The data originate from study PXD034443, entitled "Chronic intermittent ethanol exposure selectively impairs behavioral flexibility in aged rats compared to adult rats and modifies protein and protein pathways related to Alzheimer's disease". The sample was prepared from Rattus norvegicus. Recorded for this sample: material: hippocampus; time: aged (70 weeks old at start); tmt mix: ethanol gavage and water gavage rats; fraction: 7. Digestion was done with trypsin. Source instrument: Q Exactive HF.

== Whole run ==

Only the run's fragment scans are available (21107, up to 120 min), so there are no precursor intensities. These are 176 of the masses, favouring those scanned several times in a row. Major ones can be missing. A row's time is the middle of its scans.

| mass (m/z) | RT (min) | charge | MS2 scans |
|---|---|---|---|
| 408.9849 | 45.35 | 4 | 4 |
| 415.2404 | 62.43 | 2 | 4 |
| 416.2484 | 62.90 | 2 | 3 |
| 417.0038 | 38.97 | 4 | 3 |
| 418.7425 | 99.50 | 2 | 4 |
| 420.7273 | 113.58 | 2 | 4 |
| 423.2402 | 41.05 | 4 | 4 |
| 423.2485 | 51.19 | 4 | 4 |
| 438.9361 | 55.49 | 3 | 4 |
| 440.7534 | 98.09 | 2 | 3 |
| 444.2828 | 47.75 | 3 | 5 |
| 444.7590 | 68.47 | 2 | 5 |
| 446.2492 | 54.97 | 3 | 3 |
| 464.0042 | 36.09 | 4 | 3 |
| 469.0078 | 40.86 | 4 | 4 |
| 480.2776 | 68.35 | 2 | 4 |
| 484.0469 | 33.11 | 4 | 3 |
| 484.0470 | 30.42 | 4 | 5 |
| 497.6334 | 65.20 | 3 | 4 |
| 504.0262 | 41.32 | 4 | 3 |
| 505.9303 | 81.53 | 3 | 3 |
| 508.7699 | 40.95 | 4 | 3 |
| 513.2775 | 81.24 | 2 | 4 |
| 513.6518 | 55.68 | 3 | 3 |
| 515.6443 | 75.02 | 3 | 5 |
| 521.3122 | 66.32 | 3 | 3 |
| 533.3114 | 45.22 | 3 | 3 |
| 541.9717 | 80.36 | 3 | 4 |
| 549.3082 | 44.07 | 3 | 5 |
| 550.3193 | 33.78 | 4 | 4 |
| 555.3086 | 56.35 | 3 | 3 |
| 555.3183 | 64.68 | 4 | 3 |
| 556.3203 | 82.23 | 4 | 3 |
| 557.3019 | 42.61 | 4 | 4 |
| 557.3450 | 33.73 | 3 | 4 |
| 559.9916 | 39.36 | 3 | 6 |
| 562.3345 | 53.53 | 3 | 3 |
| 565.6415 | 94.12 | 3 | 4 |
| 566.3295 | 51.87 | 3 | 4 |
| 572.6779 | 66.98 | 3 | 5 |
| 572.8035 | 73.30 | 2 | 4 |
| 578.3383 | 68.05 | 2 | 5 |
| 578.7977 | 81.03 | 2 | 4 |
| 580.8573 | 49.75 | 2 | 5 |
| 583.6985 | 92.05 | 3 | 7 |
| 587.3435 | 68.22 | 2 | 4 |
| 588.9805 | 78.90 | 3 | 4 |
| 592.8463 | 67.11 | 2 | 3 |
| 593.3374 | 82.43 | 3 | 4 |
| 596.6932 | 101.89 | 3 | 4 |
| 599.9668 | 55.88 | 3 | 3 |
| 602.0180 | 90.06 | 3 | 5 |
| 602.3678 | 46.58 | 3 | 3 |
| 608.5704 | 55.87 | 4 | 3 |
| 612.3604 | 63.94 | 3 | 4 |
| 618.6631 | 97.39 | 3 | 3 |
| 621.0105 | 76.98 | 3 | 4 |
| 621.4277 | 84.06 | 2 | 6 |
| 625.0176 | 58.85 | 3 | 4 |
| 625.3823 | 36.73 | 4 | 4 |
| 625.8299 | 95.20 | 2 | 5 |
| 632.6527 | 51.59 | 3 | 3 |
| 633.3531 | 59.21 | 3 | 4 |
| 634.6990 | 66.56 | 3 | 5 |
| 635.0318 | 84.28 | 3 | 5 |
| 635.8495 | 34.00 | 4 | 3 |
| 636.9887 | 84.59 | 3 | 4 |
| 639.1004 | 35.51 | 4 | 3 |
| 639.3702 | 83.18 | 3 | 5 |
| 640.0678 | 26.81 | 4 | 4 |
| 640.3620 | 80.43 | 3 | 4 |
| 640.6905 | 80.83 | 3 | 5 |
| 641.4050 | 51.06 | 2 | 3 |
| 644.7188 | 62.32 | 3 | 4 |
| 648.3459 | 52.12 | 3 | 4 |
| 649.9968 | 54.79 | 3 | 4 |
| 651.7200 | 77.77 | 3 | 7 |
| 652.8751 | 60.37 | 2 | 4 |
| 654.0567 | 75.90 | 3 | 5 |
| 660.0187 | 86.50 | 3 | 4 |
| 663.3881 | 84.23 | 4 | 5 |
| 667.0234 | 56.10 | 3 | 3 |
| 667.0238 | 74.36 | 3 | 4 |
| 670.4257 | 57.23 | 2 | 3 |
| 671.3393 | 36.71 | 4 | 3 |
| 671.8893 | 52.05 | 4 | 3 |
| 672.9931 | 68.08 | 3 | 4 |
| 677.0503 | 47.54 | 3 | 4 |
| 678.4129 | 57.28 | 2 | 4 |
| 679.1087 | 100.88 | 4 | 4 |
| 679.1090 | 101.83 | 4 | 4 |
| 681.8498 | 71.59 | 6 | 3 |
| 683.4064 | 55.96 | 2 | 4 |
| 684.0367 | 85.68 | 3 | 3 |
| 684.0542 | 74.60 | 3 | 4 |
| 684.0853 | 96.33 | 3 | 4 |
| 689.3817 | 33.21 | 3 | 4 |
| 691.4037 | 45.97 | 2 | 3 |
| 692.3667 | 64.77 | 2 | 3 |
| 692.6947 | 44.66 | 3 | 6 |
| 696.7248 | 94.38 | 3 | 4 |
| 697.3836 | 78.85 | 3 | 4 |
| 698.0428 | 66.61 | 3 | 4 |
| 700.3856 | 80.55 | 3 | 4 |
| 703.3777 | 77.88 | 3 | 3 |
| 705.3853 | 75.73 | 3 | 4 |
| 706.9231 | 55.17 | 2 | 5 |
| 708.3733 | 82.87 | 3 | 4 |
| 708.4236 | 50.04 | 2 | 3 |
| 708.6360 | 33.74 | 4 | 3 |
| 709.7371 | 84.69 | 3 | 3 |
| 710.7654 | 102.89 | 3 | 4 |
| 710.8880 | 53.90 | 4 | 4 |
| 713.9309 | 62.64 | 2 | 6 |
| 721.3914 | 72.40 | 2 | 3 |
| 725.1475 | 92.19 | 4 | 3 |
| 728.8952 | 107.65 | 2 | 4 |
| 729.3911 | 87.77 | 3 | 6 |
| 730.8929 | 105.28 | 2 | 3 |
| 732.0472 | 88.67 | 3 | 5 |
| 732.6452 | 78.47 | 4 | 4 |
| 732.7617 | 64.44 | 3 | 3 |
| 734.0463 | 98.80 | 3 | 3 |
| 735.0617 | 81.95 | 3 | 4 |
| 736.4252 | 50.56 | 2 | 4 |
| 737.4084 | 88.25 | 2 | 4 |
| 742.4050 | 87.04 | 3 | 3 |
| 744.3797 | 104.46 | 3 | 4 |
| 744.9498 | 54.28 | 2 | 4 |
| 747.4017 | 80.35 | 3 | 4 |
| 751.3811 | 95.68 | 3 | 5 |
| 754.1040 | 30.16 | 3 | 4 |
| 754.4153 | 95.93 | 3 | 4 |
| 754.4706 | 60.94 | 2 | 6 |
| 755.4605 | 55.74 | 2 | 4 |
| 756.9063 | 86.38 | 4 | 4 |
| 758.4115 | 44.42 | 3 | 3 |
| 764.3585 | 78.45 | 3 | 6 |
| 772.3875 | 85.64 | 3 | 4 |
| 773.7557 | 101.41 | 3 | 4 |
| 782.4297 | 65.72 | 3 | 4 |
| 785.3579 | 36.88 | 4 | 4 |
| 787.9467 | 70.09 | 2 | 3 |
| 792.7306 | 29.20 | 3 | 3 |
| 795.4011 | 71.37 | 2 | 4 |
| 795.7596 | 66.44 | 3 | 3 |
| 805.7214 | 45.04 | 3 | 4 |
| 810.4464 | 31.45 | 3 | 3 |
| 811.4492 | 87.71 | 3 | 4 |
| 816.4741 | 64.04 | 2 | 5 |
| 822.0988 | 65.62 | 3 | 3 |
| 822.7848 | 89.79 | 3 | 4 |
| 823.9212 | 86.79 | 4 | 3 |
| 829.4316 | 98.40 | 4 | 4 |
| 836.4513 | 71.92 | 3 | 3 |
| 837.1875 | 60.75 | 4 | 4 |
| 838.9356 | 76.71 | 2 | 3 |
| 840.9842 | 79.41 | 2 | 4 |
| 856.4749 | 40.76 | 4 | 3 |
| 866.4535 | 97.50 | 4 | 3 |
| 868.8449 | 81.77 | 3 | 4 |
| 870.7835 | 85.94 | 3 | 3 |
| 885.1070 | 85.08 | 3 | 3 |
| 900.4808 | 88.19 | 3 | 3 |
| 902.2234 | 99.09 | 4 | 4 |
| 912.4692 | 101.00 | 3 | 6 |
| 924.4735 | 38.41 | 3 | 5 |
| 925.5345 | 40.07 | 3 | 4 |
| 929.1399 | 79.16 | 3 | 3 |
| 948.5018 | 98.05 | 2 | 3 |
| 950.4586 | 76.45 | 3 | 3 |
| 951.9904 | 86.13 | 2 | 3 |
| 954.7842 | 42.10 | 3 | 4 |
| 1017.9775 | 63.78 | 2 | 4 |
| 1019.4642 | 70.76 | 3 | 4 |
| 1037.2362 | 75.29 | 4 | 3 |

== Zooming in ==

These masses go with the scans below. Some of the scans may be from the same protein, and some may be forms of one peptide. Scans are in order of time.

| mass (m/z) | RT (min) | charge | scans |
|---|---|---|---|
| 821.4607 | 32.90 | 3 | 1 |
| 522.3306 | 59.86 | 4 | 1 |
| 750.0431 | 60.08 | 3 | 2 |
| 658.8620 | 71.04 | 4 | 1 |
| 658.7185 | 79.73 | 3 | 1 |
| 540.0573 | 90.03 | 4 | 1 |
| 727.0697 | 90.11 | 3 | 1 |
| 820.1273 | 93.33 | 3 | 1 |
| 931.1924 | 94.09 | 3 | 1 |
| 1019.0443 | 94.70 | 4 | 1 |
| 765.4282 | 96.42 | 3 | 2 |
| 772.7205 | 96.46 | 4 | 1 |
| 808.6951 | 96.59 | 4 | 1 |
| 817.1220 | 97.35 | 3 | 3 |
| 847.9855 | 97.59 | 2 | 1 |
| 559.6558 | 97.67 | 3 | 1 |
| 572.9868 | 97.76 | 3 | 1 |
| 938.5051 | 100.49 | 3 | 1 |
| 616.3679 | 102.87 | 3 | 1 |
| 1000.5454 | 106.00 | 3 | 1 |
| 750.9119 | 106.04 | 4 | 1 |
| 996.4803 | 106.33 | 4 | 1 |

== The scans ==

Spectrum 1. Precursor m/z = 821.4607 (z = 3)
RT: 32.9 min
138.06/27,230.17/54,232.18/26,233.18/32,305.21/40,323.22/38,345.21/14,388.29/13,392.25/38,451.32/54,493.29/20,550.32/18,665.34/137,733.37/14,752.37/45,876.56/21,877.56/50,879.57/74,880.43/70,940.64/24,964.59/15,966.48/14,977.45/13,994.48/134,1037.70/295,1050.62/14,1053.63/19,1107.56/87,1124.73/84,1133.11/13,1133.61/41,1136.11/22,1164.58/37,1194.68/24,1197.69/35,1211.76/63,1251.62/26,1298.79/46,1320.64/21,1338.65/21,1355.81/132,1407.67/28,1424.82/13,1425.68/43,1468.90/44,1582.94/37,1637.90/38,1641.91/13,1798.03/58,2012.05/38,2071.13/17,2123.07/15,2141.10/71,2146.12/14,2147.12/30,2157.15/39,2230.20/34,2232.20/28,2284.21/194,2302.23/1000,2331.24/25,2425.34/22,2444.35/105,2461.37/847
Interpretation: [+304.2071]-STGDSQNLGSSSPGK[+304.2071]K[+304.2071] (0.99)
From: Growth arrest-specific protein 7 (Gas7, A0A8I5ZM72)
Peak annotations: 451.32 y1; 940.64 y3; 1037.70 y4; 1124.73 y5; 1211.76 y6; 1298.79 y7; 1355.81 y8; 1468.90 y9; 1582.94 y10; 1798.03 y12; 2071.13 y15; 392.25 b1; 493.29 b2; 550.32 b3; 665.34 b4; 752.37 b5; 880.43 b6; 994.48 b7; 1107.56 b8; 1164.58 b9; 1251.62 b10; 1338.65 b11; 1425.68 b12; 2012.05 b15; 977.45 b7-NH3; 1320.64 b11-H2O; 1407.67 b12-H2O; 966.48 a7; 305.21 tag ion

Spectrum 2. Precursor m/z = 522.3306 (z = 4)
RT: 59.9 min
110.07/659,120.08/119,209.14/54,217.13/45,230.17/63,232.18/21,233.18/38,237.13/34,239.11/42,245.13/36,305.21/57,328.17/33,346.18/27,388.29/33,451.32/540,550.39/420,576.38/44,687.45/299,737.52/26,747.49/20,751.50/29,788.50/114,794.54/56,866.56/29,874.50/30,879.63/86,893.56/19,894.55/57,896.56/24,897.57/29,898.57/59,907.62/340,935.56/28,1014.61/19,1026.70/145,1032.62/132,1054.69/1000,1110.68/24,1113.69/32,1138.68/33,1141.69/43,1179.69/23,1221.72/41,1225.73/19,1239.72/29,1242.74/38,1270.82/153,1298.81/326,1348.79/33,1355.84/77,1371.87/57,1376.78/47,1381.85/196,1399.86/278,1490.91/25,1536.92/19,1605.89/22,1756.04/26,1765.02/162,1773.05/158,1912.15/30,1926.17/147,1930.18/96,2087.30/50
Interpretation: [+304.2071]-K[+304.2071]GLFPFTHVK[+304.2071] (0.99)
From: Crk-like protein (Crkl, Q5U2U2)
Peak annotations: 451.32 y1; 550.39 y2; 687.45 y3; 788.50 y4; 935.56 y5; 1032.62 y6; 1179.69 y7; 737.52 b1; 794.54 b2; 907.62 b3; 1054.69 b4; 576.38 b5^2+; 1298.81 b6; 1399.86 b7; 1536.92 b8; 1014.61 y6-H2O; 1381.85 b7-H2O; 879.63 a3; 1026.70 a4; 1270.82 a6; 1371.87 a7; 209.14 internal-HV-CO; 217.13 internal-FP-CO; 237.13 internal-HV; 239.11 internal-TH; 245.13 internal-FP; 328.17 internal-PFT-H2O; 346.18 internal-PFT; 110.07 H immonium; 120.08 F immonium; 305.21 tag ion

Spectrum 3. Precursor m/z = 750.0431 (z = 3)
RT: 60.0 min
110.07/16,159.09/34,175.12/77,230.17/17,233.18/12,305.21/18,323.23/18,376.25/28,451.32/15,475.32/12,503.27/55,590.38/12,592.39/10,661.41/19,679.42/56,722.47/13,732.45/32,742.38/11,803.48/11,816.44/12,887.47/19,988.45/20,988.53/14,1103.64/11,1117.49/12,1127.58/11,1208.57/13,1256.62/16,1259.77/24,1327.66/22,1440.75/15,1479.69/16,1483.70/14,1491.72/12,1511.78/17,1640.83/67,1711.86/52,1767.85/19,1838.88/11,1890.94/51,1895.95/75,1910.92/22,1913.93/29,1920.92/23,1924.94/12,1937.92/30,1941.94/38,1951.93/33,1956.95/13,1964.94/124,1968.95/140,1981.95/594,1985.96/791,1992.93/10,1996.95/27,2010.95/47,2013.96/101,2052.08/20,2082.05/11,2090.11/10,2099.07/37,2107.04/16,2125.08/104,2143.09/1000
Interpretation: unknown

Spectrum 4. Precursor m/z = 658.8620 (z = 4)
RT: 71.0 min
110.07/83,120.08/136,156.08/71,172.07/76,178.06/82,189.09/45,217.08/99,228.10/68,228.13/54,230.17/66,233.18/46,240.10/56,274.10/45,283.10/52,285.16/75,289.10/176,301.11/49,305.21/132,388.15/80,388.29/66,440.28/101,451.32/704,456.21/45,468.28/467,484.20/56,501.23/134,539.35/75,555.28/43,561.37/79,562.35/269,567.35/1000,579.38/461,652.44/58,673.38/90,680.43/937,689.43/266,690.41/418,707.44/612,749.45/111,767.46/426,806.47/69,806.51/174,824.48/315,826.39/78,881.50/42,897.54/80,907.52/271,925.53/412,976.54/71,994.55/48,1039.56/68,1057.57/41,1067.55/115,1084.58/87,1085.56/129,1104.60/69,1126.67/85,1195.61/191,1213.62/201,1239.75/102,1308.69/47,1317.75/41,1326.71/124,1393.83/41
Interpretation: [+304.2071]-YVISGTC[+57.0215]QISEGNLVQQK[+304.2071] (0.99)
From: Microtubule-associated protein (Map4, A0A8I5ZRQ1)
Peak annotations: 451.32 y1; 579.38 y2; 707.44 y3; 806.51 y4; 468.28 b1; 567.35 b2; 680.43 b3; 767.46 b4; 824.48 b5; 925.53 b6; 1085.56 b7; 1213.62 b8; 1326.71 b9; 561.37 y2-H2O; 562.35 y2-NH3; 689.43 y3-H2O; 690.41 y3-NH3; 749.45 b4-H2O; 806.47 b5-H2O; 907.52 b6-H2O; 1067.55 b7-H2O; 1195.61 b8-H2O; 1308.69 b9-H2O; 440.28 a1; 539.35 a2; 652.44 a3; 897.54 a6; 1057.57 a7; 172.07 internal-GN; 189.09 internal-SE-CO; 217.08 internal-SE; 228.13 internal-NL; 274.10 internal-SEG; 283.10 internal-EGN-H2O; 285.16 internal-GNL; 289.10 internal-C[+57.0215]Q; 301.11 internal-EGN; 388.15 internal-SEGN; 305.21 tag ion

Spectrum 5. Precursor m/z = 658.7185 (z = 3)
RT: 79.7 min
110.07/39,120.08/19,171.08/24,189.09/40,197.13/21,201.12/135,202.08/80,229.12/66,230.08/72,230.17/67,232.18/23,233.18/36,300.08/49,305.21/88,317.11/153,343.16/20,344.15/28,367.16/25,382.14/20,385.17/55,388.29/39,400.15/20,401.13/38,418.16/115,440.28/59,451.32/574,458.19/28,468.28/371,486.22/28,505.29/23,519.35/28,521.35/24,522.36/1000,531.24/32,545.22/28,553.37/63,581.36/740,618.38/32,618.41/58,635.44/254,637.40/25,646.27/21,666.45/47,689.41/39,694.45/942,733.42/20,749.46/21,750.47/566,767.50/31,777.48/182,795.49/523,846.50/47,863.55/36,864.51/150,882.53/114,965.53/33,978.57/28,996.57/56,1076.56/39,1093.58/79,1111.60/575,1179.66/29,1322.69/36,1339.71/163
Interpretation: [+304.2071]-YILTSNDIDIAK[+304.2071] (0.99)
From: Apolipoprotein D (Apod, P23593)
Peak annotations: 451.32 y1; 522.36 y2; 635.44 y3; 750.47 y4; 863.55 y5; 1179.66 y8; 468.28 b1; 581.36 b2; 694.45 b3; 795.49 b4; 882.53 b5; 996.57 b6; 1111.60 b7; 1339.71 b9; 618.41 y3-NH3; 777.48 b4-H2O; 864.51 b5-H2O; 1093.58 b7-H2O; 1322.69 b9-NH3; 440.28 a1; 553.37 a2; 666.45 a3; 767.50 a4; 171.08 internal-TS-H2O; 189.09 internal-TS; 201.12 internal-DI-CO; 202.08 internal-SN; 229.12 internal-DI; 230.08 internal-ND; 317.11 internal-SND; 343.16 internal-NDI; 344.15 internal-DID; 418.16 internal-TSND; 458.19 internal-NDID; 305.21 tag ion

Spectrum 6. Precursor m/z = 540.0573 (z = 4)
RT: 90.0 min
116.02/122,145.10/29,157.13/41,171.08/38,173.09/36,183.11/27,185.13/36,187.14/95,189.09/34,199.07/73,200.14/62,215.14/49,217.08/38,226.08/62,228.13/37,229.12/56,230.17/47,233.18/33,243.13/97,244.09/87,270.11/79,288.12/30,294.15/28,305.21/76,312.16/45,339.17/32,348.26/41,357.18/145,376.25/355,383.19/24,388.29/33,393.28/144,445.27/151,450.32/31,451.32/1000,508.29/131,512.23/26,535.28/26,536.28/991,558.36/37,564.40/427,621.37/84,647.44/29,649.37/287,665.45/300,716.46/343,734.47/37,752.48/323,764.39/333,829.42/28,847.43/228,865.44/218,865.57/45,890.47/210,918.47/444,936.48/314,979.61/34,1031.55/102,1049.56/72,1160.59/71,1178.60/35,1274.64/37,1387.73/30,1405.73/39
Interpretation: [+304.2071]-AC[+57.0215]IDTALENLSTLK[+304.2071] (0.99)
From: Fatty acid synthase (Fasn, P12785)
Peak annotations: 451.32 y1; 564.40 y2; 665.45 y3; 752.48 y4; 865.57 y5; 979.61 y6; 376.25 b1; 536.28 b2; 649.37 b3; 764.39 b4; 865.44 b5; 936.48 b6; 1049.56 b7; 1178.60 b8; 1405.73 b10; 647.44 y3-H2O; 734.47 y4-H2O; 847.43 b5-H2O; 918.47 b6-H2O; 1031.55 b7-H2O; 1160.59 b8-H2O; 1274.64 b9-H2O; 1387.73 b10-H2O; 348.26 a1; 508.29 a2; 621.37 a3; 145.10 internal-TA-CO; 157.13 internal-AL-CO; 171.08 internal-ST-H2O; 173.09 internal-TA; 185.13 internal-AL; 187.14 internal-TL-CO; 189.09 internal-ST; 199.07 internal-DT-H2O; 200.14 internal-NL-CO; 215.14 internal-TL; 217.08 internal-DT; 226.08 internal-EN-H2O; 228.13 internal-NL; 229.12 internal-ID; 243.13 internal-LE; 244.09 internal-EN; 270.11 internal-DTA-H2O; 288.12 internal-DTA; 339.17 internal-LEN-H2O; 357.18 internal-LEN; 305.21 tag ion

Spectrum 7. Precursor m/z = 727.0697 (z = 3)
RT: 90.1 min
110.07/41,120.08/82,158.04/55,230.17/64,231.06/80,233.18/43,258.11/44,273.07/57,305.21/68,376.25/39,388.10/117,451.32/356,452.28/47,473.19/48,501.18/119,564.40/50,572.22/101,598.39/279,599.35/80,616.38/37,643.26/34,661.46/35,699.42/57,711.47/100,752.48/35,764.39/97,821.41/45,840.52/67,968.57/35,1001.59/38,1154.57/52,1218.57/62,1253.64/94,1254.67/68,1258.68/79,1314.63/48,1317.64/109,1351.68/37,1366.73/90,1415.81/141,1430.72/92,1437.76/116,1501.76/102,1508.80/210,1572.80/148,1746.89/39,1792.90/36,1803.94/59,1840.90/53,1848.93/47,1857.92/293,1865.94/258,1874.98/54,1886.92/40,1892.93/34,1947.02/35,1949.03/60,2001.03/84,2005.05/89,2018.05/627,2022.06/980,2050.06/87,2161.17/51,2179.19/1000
Interpretation: [+304.2071]-AC[+57.0215]IDTALENLSTLK[+304.2071] plus a sodium ion in place of a proton (+21.982 Da), site not determined (0.40)
From: Fatty acid synthase (Fasn, P12785), if the peptide is right
Peak annotations: 451.32 y1; 564.40 y2; 752.48 y4; 1415.81 y10; 1803.94 y13; 376.25 b1; 764.39 b4; 1314.63 b9; 2179.19 p; 305.21 tag ion

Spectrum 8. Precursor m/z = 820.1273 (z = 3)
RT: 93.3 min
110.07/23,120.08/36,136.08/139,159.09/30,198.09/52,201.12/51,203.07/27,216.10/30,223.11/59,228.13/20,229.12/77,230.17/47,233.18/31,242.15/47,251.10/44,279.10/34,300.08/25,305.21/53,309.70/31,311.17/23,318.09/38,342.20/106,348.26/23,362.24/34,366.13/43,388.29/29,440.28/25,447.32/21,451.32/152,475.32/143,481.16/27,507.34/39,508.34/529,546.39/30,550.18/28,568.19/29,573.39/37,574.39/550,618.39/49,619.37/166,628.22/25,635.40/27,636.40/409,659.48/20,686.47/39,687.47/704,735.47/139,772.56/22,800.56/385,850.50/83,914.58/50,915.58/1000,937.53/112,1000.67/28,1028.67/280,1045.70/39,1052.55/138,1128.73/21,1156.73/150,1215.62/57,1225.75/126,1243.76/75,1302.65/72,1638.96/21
Interpretation: [+304.2071]-GLVLLDLQSYDSDVQGK[+304.2071] (0.99)
From: Spermine synthase (Sms, Q3MIE9)
Peak annotations: 451.32 y1; 508.34 y2; 636.40 y3; 735.47 y4; 850.50 y5; 937.53 y6; 1052.55 y7; 1215.62 y8; 1302.65 y9; 362.24 b1; 475.32 b2; 574.39 b3; 687.47 b4; 800.56 b5; 915.58 b6; 1028.67 b7; 1156.73 b8; 1243.76 b9; 618.39 y3-H2O; 619.37 y3-NH3; 1225.75 b9-H2O; 447.32 a2; 546.39 a3; 659.48 a4; 772.56 a5; 1000.67 a7; 1128.73 a8; 198.09 internal-QS-H2O; 201.12 internal-LD-CO; 203.07 internal-DS; 216.10 internal-QS; 223.11 internal-SY-CO; 228.13 internal-VQ; 229.12 internal-LD; 242.15 internal-LQ; 251.10 internal-SY; 279.10 internal-YD; 300.08 internal-DSD-H2O; 318.09 internal-DSD; 342.20 internal-LLD; 366.13 internal-SYD; 481.16 internal-YDSD; 136.08 Y immonium; 305.21 tag ion

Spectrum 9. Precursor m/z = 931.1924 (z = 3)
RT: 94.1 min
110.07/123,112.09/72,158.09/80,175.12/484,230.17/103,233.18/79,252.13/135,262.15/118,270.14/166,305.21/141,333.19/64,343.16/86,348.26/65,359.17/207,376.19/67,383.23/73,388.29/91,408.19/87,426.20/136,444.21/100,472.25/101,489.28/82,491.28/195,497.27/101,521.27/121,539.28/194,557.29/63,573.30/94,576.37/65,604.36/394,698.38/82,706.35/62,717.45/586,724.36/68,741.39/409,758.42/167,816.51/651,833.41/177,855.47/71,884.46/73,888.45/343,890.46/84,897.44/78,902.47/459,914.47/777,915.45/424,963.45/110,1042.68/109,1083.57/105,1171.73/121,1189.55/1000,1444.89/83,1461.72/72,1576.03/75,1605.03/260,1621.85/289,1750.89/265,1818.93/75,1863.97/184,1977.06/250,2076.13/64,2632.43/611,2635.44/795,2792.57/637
Interpretation: [+304.2071]-GELLVIIEK[+304.2071]PEEQWWSAR (0.99)
From: Crk-like protein (Crkl, Q5U2U2)
Peak annotations: 175.12 y1; 333.19 y3; 833.41 y6; 491.28 b2; 604.36 b3; 717.45 b4; 816.51 b5; 1042.68 b7; 1171.73 b8; 158.09 y1-NH3; 576.37 a3; 112.09 R-NH3 immonium; 305.21 tag ion

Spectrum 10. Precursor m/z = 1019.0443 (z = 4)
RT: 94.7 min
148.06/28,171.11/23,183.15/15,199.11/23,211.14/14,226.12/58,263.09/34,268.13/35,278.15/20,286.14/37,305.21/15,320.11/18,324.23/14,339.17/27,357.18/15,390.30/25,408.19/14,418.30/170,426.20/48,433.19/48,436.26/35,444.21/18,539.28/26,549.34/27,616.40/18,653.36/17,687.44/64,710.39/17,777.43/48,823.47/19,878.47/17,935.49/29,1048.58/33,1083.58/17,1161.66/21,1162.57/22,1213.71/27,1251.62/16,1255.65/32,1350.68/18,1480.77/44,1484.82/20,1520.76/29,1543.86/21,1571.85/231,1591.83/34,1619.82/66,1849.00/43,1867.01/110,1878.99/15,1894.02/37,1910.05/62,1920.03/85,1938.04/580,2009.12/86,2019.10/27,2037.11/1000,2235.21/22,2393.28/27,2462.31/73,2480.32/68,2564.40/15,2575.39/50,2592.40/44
Interpretation: [+304.2071]-LPTAPC[+57.0215]IRPSSSPPTAVPTSASLPQPILSNQGILGDE (0.99)
From: a variant or close relative of Nischarin (Nisch, Q4G017)
Peak annotations: 148.06 y1; 263.09 y2; 320.11 y3; 433.19 y4; 1255.65 y12; 1480.77 y14; 418.30 b1; 616.40 b3; 687.44 b4; 1213.71 b8; 1484.82 b11; 1571.85 b12; 1867.01 b15; 1938.04 b16; 2037.11 b17; 2235.21 b19; 2393.28 b21; 2480.32 b22; 777.43 b12-H2O^2+; 1849.00 b15-H2O; 1920.03 b16-H2O; 2019.10 b17-H2O; 2462.31 b22-H2O; 2575.39 b23-H2O; 390.30 a1; 1543.86 a12; 1910.05 a16; 2009.12 a17; 171.11 internal-AV; 183.15 internal-LP-CO; 199.11 internal-PT; 211.14 internal-LP; 226.12 internal-PQ; 268.13 internal-PTS-H2O; 286.14 internal-PTS; 324.23 internal-PIL; 357.18 internal-PTSA; 436.26 internal-LPQP; 444.21 internal-PTSAS; 549.34 internal-PQPIL; 653.36 internal-PILSNQ; 305.21 tag ion

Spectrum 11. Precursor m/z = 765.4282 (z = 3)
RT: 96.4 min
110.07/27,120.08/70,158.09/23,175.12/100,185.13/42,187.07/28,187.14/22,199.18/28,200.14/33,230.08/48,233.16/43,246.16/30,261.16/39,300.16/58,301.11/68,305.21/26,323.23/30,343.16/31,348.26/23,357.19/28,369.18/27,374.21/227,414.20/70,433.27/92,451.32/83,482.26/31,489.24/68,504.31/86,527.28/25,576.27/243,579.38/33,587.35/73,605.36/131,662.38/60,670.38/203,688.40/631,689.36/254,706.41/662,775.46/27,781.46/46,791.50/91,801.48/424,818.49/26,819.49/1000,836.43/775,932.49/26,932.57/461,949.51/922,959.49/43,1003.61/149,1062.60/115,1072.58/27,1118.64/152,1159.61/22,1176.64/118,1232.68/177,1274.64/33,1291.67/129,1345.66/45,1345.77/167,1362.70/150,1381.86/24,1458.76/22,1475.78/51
Interpretation: [+304.2071]-QATTIIADNIIFLSDQAR (0.99)
From: Single-stranded DNA-binding protein, mitochondrial (Ssbp1, P28042)
Peak annotations: 175.12 y1; 246.16 y2; 374.21 y3; 489.24 y4; 576.27 y5; 689.36 y6; 836.43 y7; 949.51 y8; 1062.60 y9; 1176.64 y10; 1291.67 y11; 1362.70 y12; 1475.78 y13; 433.27 b1; 504.31 b2; 605.36 b3; 706.41 b4; 819.49 b5; 932.57 b6; 1003.61 b7; 1118.64 b8; 1232.68 b9; 1345.77 b10; 158.09 y1-NH3; 357.19 y3-NH3; 932.49 y8-NH3; 1159.61 y10-NH3; 1274.64 y11-NH3; 1345.66 y12-NH3; 1458.76 y13-NH3; 587.35 b3-H2O; 688.40 b4-H2O; 801.48 b5-H2O; 791.50 a5; 185.13 internal-IA; 187.07 internal-AD; 230.08 internal-DN; 233.16 internal-IF-CO; 261.16 internal-IF; 300.16 internal-IAD; 301.11 internal-ADN; 343.16 internal-DNI; 414.20 internal-IADN; 120.08 F immonium; 305.21 tag ion

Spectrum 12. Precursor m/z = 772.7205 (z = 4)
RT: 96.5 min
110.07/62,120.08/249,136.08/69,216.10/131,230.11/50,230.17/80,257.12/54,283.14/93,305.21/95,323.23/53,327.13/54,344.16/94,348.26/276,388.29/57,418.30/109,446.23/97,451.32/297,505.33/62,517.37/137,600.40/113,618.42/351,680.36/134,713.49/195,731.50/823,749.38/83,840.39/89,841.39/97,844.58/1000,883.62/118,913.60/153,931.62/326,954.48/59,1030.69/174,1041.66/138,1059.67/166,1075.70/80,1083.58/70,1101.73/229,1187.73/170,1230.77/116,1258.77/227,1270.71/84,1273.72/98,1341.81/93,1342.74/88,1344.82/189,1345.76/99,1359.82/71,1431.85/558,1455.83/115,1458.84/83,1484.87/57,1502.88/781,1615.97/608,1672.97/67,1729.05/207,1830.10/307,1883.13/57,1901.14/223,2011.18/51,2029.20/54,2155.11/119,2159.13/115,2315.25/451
Interpretation: [+304.2071]-LVTLISQQATLLASNEAFK[+304.2071]K[+304.2071] (0.99)
From: B-cell receptor-associated protein (Bcap31, A0A0G2JXK2)
Peak annotations: 451.32 y1; 883.62 y2; 1030.69 y3; 1101.73 y4; 1230.77 y5; 1344.82 y6; 1431.85 y7; 1502.88 y8; 1615.97 y9; 1729.05 y10; 1830.10 y11; 1901.14 y12; 2029.20 y13; 418.30 b1; 517.37 b2; 618.42 b3; 731.50 b4; 844.58 b5; 931.62 b6; 1059.67 b7; 1187.73 b8; 1258.77 b9; 1359.82 b10; 1484.87 y8-H2O; 1883.13 y12-H2O; 2011.18 y13-H2O; 600.40 b3-H2O; 713.49 b4-H2O; 913.60 b6-H2O; 1041.66 b7-H2O; 1341.81 b10-H2O; 216.10 internal-SQ; 257.12 internal-QQ; 344.16 internal-SQQ; 120.08 F immonium; 305.21 tag ion

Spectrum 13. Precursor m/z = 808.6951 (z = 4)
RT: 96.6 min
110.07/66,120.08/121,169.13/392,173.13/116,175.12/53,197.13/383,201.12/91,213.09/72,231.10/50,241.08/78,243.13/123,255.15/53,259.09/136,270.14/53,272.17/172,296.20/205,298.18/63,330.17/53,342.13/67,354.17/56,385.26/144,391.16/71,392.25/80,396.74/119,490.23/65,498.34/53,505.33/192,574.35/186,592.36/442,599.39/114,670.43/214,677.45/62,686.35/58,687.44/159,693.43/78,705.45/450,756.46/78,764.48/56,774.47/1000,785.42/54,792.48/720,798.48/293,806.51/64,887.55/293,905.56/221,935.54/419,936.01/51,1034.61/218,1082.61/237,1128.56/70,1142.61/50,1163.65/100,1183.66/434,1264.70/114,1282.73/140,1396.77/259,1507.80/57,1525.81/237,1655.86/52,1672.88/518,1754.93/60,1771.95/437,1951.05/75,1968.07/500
Interpretation: [+304.2071]-SLSLSLEETPVVFENVTFHQATILPR (0.99)
From: Fatty acid synthase (Fasn, P12785)
Peak annotations: 175.12 y1; 272.17 y2; 385.26 y3; 498.34 y4; 599.39 y5; 670.43 y6; 798.48 y7; 935.54 y8; 1082.61 y9; 1183.66 y10; 1282.73 y11; 1396.77 y12; 1525.81 y13; 1672.88 y14; 1771.95 y15; 936.01 y16^2+; 1968.07 y17; 392.25 b1; 505.33 b2; 592.36 b3; 705.45 b4; 792.48 b5; 905.56 b6; 1034.61 b7; 1163.65 b8; 1264.70 b9; 255.15 y2-NH3; 1507.80 y13-H2O; 1655.86 y14-NH3; 1754.93 y15-NH3; 1951.05 y17-NH3; 574.35 b3-H2O; 687.44 b4-H2O; 774.47 b5-H2O; 887.55 b6-H2O; 677.45 a4; 764.48 a5; 169.13 internal-PV-CO; 173.13 internal-LS-CO; 197.13 internal-PV; 201.12 internal-LS; 213.09 internal-ET-H2O; 231.10 internal-ET; 241.08 internal-EE-H2O; 243.13 internal-LE; 259.09 internal-EE; 296.20 internal-PVV; 298.18 internal-TPV; 330.17 internal-SLE; 391.16 internal-FEN; 490.23 internal-VFEN; 686.35 internal-PVVFEN; 110.07 H immonium; 120.08 F immonium

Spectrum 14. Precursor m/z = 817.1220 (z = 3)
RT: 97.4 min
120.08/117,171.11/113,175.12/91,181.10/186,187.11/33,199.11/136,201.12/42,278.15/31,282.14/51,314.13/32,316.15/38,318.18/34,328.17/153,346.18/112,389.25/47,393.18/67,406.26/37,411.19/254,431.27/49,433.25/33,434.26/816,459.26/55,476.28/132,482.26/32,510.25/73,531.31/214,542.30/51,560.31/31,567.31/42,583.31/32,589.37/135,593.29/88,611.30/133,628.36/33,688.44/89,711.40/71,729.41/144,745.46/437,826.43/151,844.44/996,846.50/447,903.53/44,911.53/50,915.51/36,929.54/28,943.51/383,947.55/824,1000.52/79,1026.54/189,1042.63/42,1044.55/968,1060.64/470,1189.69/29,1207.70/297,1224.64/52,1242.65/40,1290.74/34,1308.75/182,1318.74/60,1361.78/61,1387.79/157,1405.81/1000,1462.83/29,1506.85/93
Interpretation: [+304.2071]-EPPTDVTPTFLTTGVLSTLR (0.99)
From: GMP synthase [glutamine-hydrolyzing] (Gmps, Q4V7C6)
Peak annotations: 175.12 y1; 389.25 y3; 476.28 y4; 589.37 y5; 688.44 y6; 745.46 y7; 846.50 y8; 947.55 y9; 1060.64 y10; 1207.70 y11; 1308.75 y12; 1405.81 y13; 1506.85 y14; 434.26 b1; 531.31 b2; 628.36 b3; 729.41 b4; 844.44 b5; 943.51 b6; 1044.55 b7; 1242.65 b9; 459.26 y4-NH3; 929.54 y9-H2O; 1042.63 y10-H2O; 1189.69 y11-H2O; 1290.74 y12-H2O; 1387.79 y13-H2O; 711.40 b4-H2O; 826.43 b5-H2O; 1026.54 b7-H2O; 1224.64 b9-H2O; 406.26 a1; 915.51 a6; 171.11 internal-PT-CO; 181.10 internal-PT-H2O; 199.11 internal-PT; 201.12 internal-VT; 314.13 internal-PTD; 316.15 internal-TDV; 328.17 internal-PTF-H2O; 346.18 internal-PTF; 411.19 internal-PPTD; 510.25 internal-PPTDV; 560.31 internal-PTFLT; 611.30 internal-PPTDVT; 120.08 F immonium

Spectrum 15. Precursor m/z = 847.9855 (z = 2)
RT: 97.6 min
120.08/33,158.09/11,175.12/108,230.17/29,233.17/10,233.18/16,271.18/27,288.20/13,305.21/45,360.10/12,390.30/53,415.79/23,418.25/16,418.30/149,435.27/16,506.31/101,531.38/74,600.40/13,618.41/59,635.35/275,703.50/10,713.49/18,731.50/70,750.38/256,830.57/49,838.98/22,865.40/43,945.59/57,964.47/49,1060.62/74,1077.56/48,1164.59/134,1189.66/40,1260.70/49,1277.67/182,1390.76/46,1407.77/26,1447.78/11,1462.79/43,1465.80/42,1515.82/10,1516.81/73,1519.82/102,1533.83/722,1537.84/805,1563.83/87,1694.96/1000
Interpretation: [+304.2071]-LLSLVDDEAFIR (0.99)
From: Glycogen phosphorylase, brain form (Pygb, P53534)
Peak annotations: 175.12 y1; 288.20 y2; 435.27 y3; 506.31 y4; 635.35 y5; 750.38 y6; 865.40 y7; 964.47 y8; 1077.56 y9; 1164.59 y10; 1277.67 y11; 418.30 b1; 531.38 b2; 618.41 b3; 731.50 b4; 830.57 b5; 945.59 b6; 1060.62 b7; 1189.66 b8; 1260.70 b9; 1407.77 b10; 158.09 y1-NH3; 271.18 y2-NH3; 418.25 y3-NH3; 600.40 b3-H2O; 713.49 b4-H2O; 390.30 a1; 703.50 a4; 838.98 p-H2O^2+; 1694.96 p; 360.10 internal-DDE; 120.08 F immonium; 305.21 tag ion

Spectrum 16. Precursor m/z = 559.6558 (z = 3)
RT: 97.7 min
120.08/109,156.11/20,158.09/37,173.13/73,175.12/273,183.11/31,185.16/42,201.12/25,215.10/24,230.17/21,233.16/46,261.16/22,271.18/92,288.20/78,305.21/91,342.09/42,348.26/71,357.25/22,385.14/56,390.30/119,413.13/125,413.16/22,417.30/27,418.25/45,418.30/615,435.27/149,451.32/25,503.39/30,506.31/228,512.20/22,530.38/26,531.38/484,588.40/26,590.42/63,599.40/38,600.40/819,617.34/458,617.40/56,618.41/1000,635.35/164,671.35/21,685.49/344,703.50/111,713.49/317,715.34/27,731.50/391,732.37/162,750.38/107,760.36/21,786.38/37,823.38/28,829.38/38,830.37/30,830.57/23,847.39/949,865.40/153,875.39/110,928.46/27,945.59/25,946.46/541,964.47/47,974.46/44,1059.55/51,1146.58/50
Against scan 15, this peptide measures about 18.01 Da lighter. Recurring here: scan 15's b4, b5, b6, y1, y2, y3, y4 and y5. Shifted by that mass: that scan's y6 to 732.37, y7 to 847.39, y8 to 946.46, y9 to 1059.55, y10 to 1146.58.
Interpretation: [+304.2071]-LLSLVDD[-18.0106]EAFIR (0.70); else [+304.2071]-LLSLVDDE[-18.0106]AFIR (0.20)
From: Glycogen phosphorylase, brain form (Pygb, P53534)
Peak annotations, taking the likeliest candidate: 175.12 y1; 288.20 y2; 435.27 y3; 506.31 y4; 635.35 y5; 732.37 y6; 847.39 y7; 946.46 y8; 1059.55 y9; 1146.58 y10; 418.30 b1; 531.38 b2; 618.41 b3; 731.50 b4; 830.57 b5; 945.59 b6; 158.09 y1-NH3; 271.18 y2-NH3; 418.25 y3-NH3; 617.34 y5-H2O; 715.34 y6-NH3; 829.38 y7-H2O; 830.37 y7-NH3; 928.46 y8-H2O; 600.40 b3-H2O; 713.49 b4-H2O; 390.30 a1; 503.39 a2; 590.42 a3; 703.50 a4; 173.13 internal-LS-CO; 183.11 internal-LS-H2O; 201.12 internal-LS; 215.10 internal-VD; 233.16 internal-FI-CO; 261.16 internal-FI; 342.09 internal-DD[-18.0106]E; 413.13 internal-DD[-18.0106]EA; 120.08 F immonium; 305.21 tag ion

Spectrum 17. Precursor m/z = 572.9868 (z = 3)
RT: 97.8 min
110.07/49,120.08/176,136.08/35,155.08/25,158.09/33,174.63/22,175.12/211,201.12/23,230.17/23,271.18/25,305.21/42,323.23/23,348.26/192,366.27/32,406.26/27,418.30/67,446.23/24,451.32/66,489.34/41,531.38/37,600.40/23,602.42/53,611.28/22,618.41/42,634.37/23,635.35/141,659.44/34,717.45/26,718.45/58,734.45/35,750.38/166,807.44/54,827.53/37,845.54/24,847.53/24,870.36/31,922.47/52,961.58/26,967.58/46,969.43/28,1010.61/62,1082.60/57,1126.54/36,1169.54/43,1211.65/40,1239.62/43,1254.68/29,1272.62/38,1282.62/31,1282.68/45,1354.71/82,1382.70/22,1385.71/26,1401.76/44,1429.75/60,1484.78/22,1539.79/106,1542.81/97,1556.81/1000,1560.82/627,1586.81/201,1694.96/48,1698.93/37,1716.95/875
Relative to scan 15, this peptide measures about 21.98 Da heavier. The peaks in common include scan 15's b1, b2, b3, y1, y5 and y6. Shifted by that mass: scan 15's b6 to 967.58, b7 to 1082.60, b8 to 1211.65, b9 to 1282.68, b10 to 1429.75.
Interpretation: [+304.2071]-LLSLVDDEAFIR, carrying a sodium ion in place of a proton (+21.982 Da) at an undetermined site (0.90)
From: Glycogen phosphorylase, brain form (Pygb, P53534)
Peak annotations: 175.12 y1; 635.35 y5; 750.38 y6; 418.30 b1; 531.38 b2; 618.41 b3; 967.58 b6; 1082.60 b7; 1211.65 b8; 1282.68 b9; 1429.75 b10; 158.09 y1-NH3; 271.18 y2-NH3; 870.36 y7-NH3; 969.43 y8-NH3; 1169.54 y10-NH3; 1282.62 y11-NH3; 600.40 b3-H2O; 1254.68 a9; 1401.76 a10; 1716.95 p; 120.08 F immonium; 305.21 tag ion

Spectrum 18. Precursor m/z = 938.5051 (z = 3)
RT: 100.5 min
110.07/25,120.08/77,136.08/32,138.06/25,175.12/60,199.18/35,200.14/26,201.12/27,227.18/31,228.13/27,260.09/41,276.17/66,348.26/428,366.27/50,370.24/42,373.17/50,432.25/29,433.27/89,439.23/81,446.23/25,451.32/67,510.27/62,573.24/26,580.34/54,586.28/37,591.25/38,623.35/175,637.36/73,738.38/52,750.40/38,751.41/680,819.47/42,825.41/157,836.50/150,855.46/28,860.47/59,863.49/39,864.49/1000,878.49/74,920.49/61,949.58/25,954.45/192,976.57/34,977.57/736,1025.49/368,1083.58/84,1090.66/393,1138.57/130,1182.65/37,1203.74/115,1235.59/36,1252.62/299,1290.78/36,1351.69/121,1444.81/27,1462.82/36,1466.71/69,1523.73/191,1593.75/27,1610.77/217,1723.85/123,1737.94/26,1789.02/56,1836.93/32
Interpretation: [+304.2071]-QFGNILILSGDVNLAESDLAYTR (0.99)
From: Spermine synthase (Sms, Q3MIE9)
Peak annotations: 175.12 y1; 276.17 y2; 439.23 y3; 510.27 y4; 623.35 y5; 738.38 y6; 825.41 y7; 954.45 y8; 1025.49 y9; 1138.57 y10; 1252.62 y11; 1351.69 y12; 1466.71 y13; 1523.73 y14; 1610.77 y15; 1723.85 y16; 1836.93 y17; 433.27 b1; 580.34 b2; 637.36 b3; 751.41 b4; 864.49 b5; 977.57 b6; 1090.66 b7; 1203.74 b8; 1290.78 b9; 1462.82 b11; 1789.02 b14; 1235.59 y11-NH3; 1593.75 y15-NH3; 1444.81 b11-H2O; 836.50 a5; 949.58 a6; 199.18 internal-IL-CO; 200.14 internal-NI-CO; 201.12 internal-LS; 227.18 internal-IL; 228.13 internal-NI; 260.09 internal-SGD; 373.17 internal-LSGD; 120.08 F immonium; 136.08 Y immonium

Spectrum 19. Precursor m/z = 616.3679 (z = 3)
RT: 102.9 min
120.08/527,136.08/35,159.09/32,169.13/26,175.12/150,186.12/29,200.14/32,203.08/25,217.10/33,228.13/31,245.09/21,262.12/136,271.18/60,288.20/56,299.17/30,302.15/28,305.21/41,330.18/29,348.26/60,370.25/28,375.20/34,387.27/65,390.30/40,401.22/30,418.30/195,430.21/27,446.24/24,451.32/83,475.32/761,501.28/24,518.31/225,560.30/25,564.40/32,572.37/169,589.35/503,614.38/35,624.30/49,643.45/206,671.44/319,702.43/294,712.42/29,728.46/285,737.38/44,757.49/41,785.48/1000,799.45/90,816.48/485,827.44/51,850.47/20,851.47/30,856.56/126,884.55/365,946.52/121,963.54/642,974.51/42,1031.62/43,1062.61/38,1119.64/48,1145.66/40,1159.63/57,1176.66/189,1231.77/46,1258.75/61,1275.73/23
Interpretation: [+304.2071]-LGPVGGVFNLAMVLR (0.99)
From: Fatty acid synthase (Fasn, P12785)
Peak annotations: 175.12 y1; 288.20 y2; 387.27 y3; 518.31 y4; 589.35 y5; 702.43 y6; 816.48 y7; 963.54 y8; 1062.61 y9; 1119.64 y10; 1176.66 y11; 1275.73 y12; 418.30 b1; 475.32 b2; 572.37 b3; 671.44 b4; 728.46 b5; 785.48 b6; 884.55 b7; 1031.62 b8; 1145.66 b9; 1258.75 b10; 271.18 y2-NH3; 370.25 y3-NH3; 501.28 y4-NH3; 799.45 y7-NH3; 946.52 y8-NH3; 1159.63 y11-NH3; 390.30 a1; 643.45 a4; 757.49 a6; 856.56 a7; 200.14 internal-NL-CO; 203.08 internal-AM; 228.13 internal-NL; 262.12 internal-FN; 299.17 internal-NLA; 302.15 internal-AMV; 375.20 internal-FNL; 430.21 internal-NLAM; 446.24 internal-FNLA; 120.08 F immonium; 305.21 tag ion

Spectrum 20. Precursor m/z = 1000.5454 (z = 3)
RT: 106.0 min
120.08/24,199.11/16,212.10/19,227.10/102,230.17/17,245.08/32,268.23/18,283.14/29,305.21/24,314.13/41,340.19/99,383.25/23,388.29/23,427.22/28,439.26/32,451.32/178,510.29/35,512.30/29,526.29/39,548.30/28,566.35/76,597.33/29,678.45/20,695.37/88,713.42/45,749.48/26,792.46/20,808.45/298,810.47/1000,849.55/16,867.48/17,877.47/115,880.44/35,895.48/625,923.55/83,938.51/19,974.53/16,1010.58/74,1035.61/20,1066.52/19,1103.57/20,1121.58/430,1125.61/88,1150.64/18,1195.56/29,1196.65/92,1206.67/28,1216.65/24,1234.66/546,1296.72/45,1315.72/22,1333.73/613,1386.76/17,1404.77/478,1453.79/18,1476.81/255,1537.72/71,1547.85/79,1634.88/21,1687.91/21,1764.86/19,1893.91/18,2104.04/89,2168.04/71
Interpretation: [+304.2071]-NEFLSPELVAAASAVADSLPFDK[+304.2071] (0.99)
From: Small ribosomal subunit protein mS31 (Mrps31, B0BN56)
Peak annotations: 451.32 y1; 566.35 y2; 713.42 y3; 810.47 y4; 923.55 y5; 1010.58 y6; 1125.61 y7; 1196.65 y8; 1453.79 y11; 548.30 b2; 695.37 b3; 808.45 b4; 895.48 b5; 1121.58 b7; 1234.66 b8; 1333.73 b9; 1404.77 b10; 792.46 y4-H2O; 877.47 b5-H2O; 974.53 b6-H2O; 1103.57 b7-H2O; 1216.65 b8-H2O; 1315.72 b9-H2O; 1386.76 b10-H2O; 867.48 a5; 1206.67 a8; 199.11 internal-PE-CO; 227.10 internal-PE; 314.13 internal-SPE; 340.19 internal-PEL; 427.22 internal-LSPE; 439.26 internal-PELV; 510.29 internal-PELVA; 120.08 F immonium; 305.21 tag ion

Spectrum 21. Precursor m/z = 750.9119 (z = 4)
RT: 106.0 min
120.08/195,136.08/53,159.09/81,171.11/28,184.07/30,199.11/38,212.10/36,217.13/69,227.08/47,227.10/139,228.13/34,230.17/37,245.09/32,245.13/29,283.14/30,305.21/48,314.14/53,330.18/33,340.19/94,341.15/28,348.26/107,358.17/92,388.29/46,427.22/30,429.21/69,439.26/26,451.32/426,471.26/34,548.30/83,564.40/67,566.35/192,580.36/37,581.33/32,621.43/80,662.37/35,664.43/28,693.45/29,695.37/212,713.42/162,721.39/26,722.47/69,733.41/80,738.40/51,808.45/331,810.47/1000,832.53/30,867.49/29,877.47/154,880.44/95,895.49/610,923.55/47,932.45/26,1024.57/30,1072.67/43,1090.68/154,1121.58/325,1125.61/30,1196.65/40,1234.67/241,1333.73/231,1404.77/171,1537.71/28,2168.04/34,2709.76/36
Interpretation: [+304.2071]-NEFLSPELVAAASAVADSLPFDK[+304.2071] as its M+1 isotope (0.99)
From: Small ribosomal subunit protein mS31 (Mrps31, B0BN56)
Peak annotations: 451.32 y1; 566.35 y2; 713.42 y3; 810.47 y4; 923.55 y5; 1125.61 y7; 1196.65 y8; 548.30 b2; 695.37 b3; 808.45 b4; 895.49 b5; 1121.58 b7; 1234.67 b8; 1333.73 b9; 1404.77 b10; 877.47 b5-H2O; 867.49 a5; 171.11 internal-VA; 199.11 internal-PE-CO; 217.13 internal-PF-CO; 227.10 internal-PE; 245.13 internal-PF; 314.14 internal-SPE; 340.19 internal-PEL; 427.22 internal-LSPE; 439.26 internal-PELV; 581.33 internal-PELVAA; 120.08 F immonium; 305.21 tag ion

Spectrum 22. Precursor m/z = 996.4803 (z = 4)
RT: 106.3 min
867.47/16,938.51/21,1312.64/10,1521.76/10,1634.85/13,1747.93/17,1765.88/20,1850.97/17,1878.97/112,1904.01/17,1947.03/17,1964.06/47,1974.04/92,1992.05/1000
Interpretation: [+304.2071]-FMLNGALTIGTMDGANVEMAEEAGEENLFIFGMR (0.60)
From: Glycogen phosphorylase, brain form (Pygb, P53534) (or a close relative), if the peptide is right
Peak annotations: 1312.64 y11; 867.47 b5; 938.51 b6

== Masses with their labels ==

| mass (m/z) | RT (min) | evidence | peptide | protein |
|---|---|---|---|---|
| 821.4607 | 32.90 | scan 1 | [+304.2071]-STGDSQNLGSSSPGK[+304.2071]K[+304.2071] | Gas7 |
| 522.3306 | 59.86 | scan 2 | [+304.2071]-K[+304.2071]GLFPFTHVK[+304.2071] | Crkl |
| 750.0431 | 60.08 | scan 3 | unknown | - |
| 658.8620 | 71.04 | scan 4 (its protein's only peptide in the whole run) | [+304.2071]-YVISGTC[+57.0215]QISEGNLVQQK[+304.2071] | Map4 (rests on one peptide) |
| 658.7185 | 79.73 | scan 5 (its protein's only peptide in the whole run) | [+304.2071]-YILTSNDIDIAK[+304.2071] | Apod (rests on one peptide) |
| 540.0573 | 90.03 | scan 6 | [+304.2071]-AC[+57.0215]IDTALENLSTLK[+304.2071] | Fasn |
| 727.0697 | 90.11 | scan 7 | [+304.2071]-AC[+57.0215]IDTALENLSTLK[+304.2071], carrying a sodium ion in place of a proton (+21.982 Da) at an undetermined site (only a guess) | Fasn, if the peptide is right |
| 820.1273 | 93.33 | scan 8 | [+304.2071]-GLVLLDLQSYDSDVQGK[+304.2071] | Sms |
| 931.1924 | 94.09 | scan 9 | [+304.2071]-GELLVIIEK[+304.2071]PEEQWWSAR | Crkl |
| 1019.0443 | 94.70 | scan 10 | [+304.2071]-LPTAPC[+57.0215]IRPSSSPPTAVPTSASLPQPILSNQGILGDE | a variant or close relative of Nisch |
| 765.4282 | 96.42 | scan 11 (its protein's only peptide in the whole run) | [+304.2071]-QATTIIADNIIFLSDQAR | Ssbp1 (rests on one peptide) |
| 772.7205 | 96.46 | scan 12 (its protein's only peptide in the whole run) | [+304.2071]-LVTLISQQATLLASNEAFK[+304.2071]K[+304.2071] | Bcap31 (rests on one peptide) |
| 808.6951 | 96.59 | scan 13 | [+304.2071]-SLSLSLEETPVVFENVTFHQATILPR | Fasn |
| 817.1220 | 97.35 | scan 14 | [+304.2071]-EPPTDVTPTFLTTGVLSTLR | Gmps |
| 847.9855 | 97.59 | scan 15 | [+304.2071]-LLSLVDDEAFIR | Pygb |
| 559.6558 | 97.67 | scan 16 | [+304.2071]-LLSLVDD[-18.0106]EAFIR (site uncertain) | Pygb |
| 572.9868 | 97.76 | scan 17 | [+304.2071]-LLSLVDDEAFIR with a sodium ion in place of a proton (+21.982 Da) (unlocalised) | Pygb |
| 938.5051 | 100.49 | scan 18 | [+304.2071]-QFGNILILSGDVNLAESDLAYTR | Sms |
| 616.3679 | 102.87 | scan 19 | [+304.2071]-LGPVGGVFNLAMVLR | Fasn |
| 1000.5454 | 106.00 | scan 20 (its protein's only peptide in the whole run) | [+304.2071]-NEFLSPELVAAASAVADSLPFDK[+304.2071] | Mrps31 (rests on one peptide) |
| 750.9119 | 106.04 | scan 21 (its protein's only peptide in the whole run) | [+304.2071]-NEFLSPELVAAASAVADSLPFDK[+304.2071] as its M+1 isotope | Mrps31 (rests on one peptide) |
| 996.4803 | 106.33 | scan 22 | [+304.2071]-FMLNGALTIGTMDGANVEMAEEAGEENLFIFGMR (uncertain) | Pygb (or a close relative), if the peptide is right |

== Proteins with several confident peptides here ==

- Scans 2 and 9: 2 peptides of Crk-like protein (Crkl, Q5U2U2). These scans cover residues 147-164 and 283-292 of its 303 residues.
- Scans 6, 13 and 19: 3 peptides of Fatty acid synthase (Fasn, P12785). These scans cover residues 902-927, 1221-1234 and 1956-1970 of its 2505 residues. Scan 7 may belong here too.
- Scans 8 and 18: 2 peptides of Spermine synthase (Sms, Q3MIE9). These scans cover residues 67-83 and 157-179 of its 366 residues.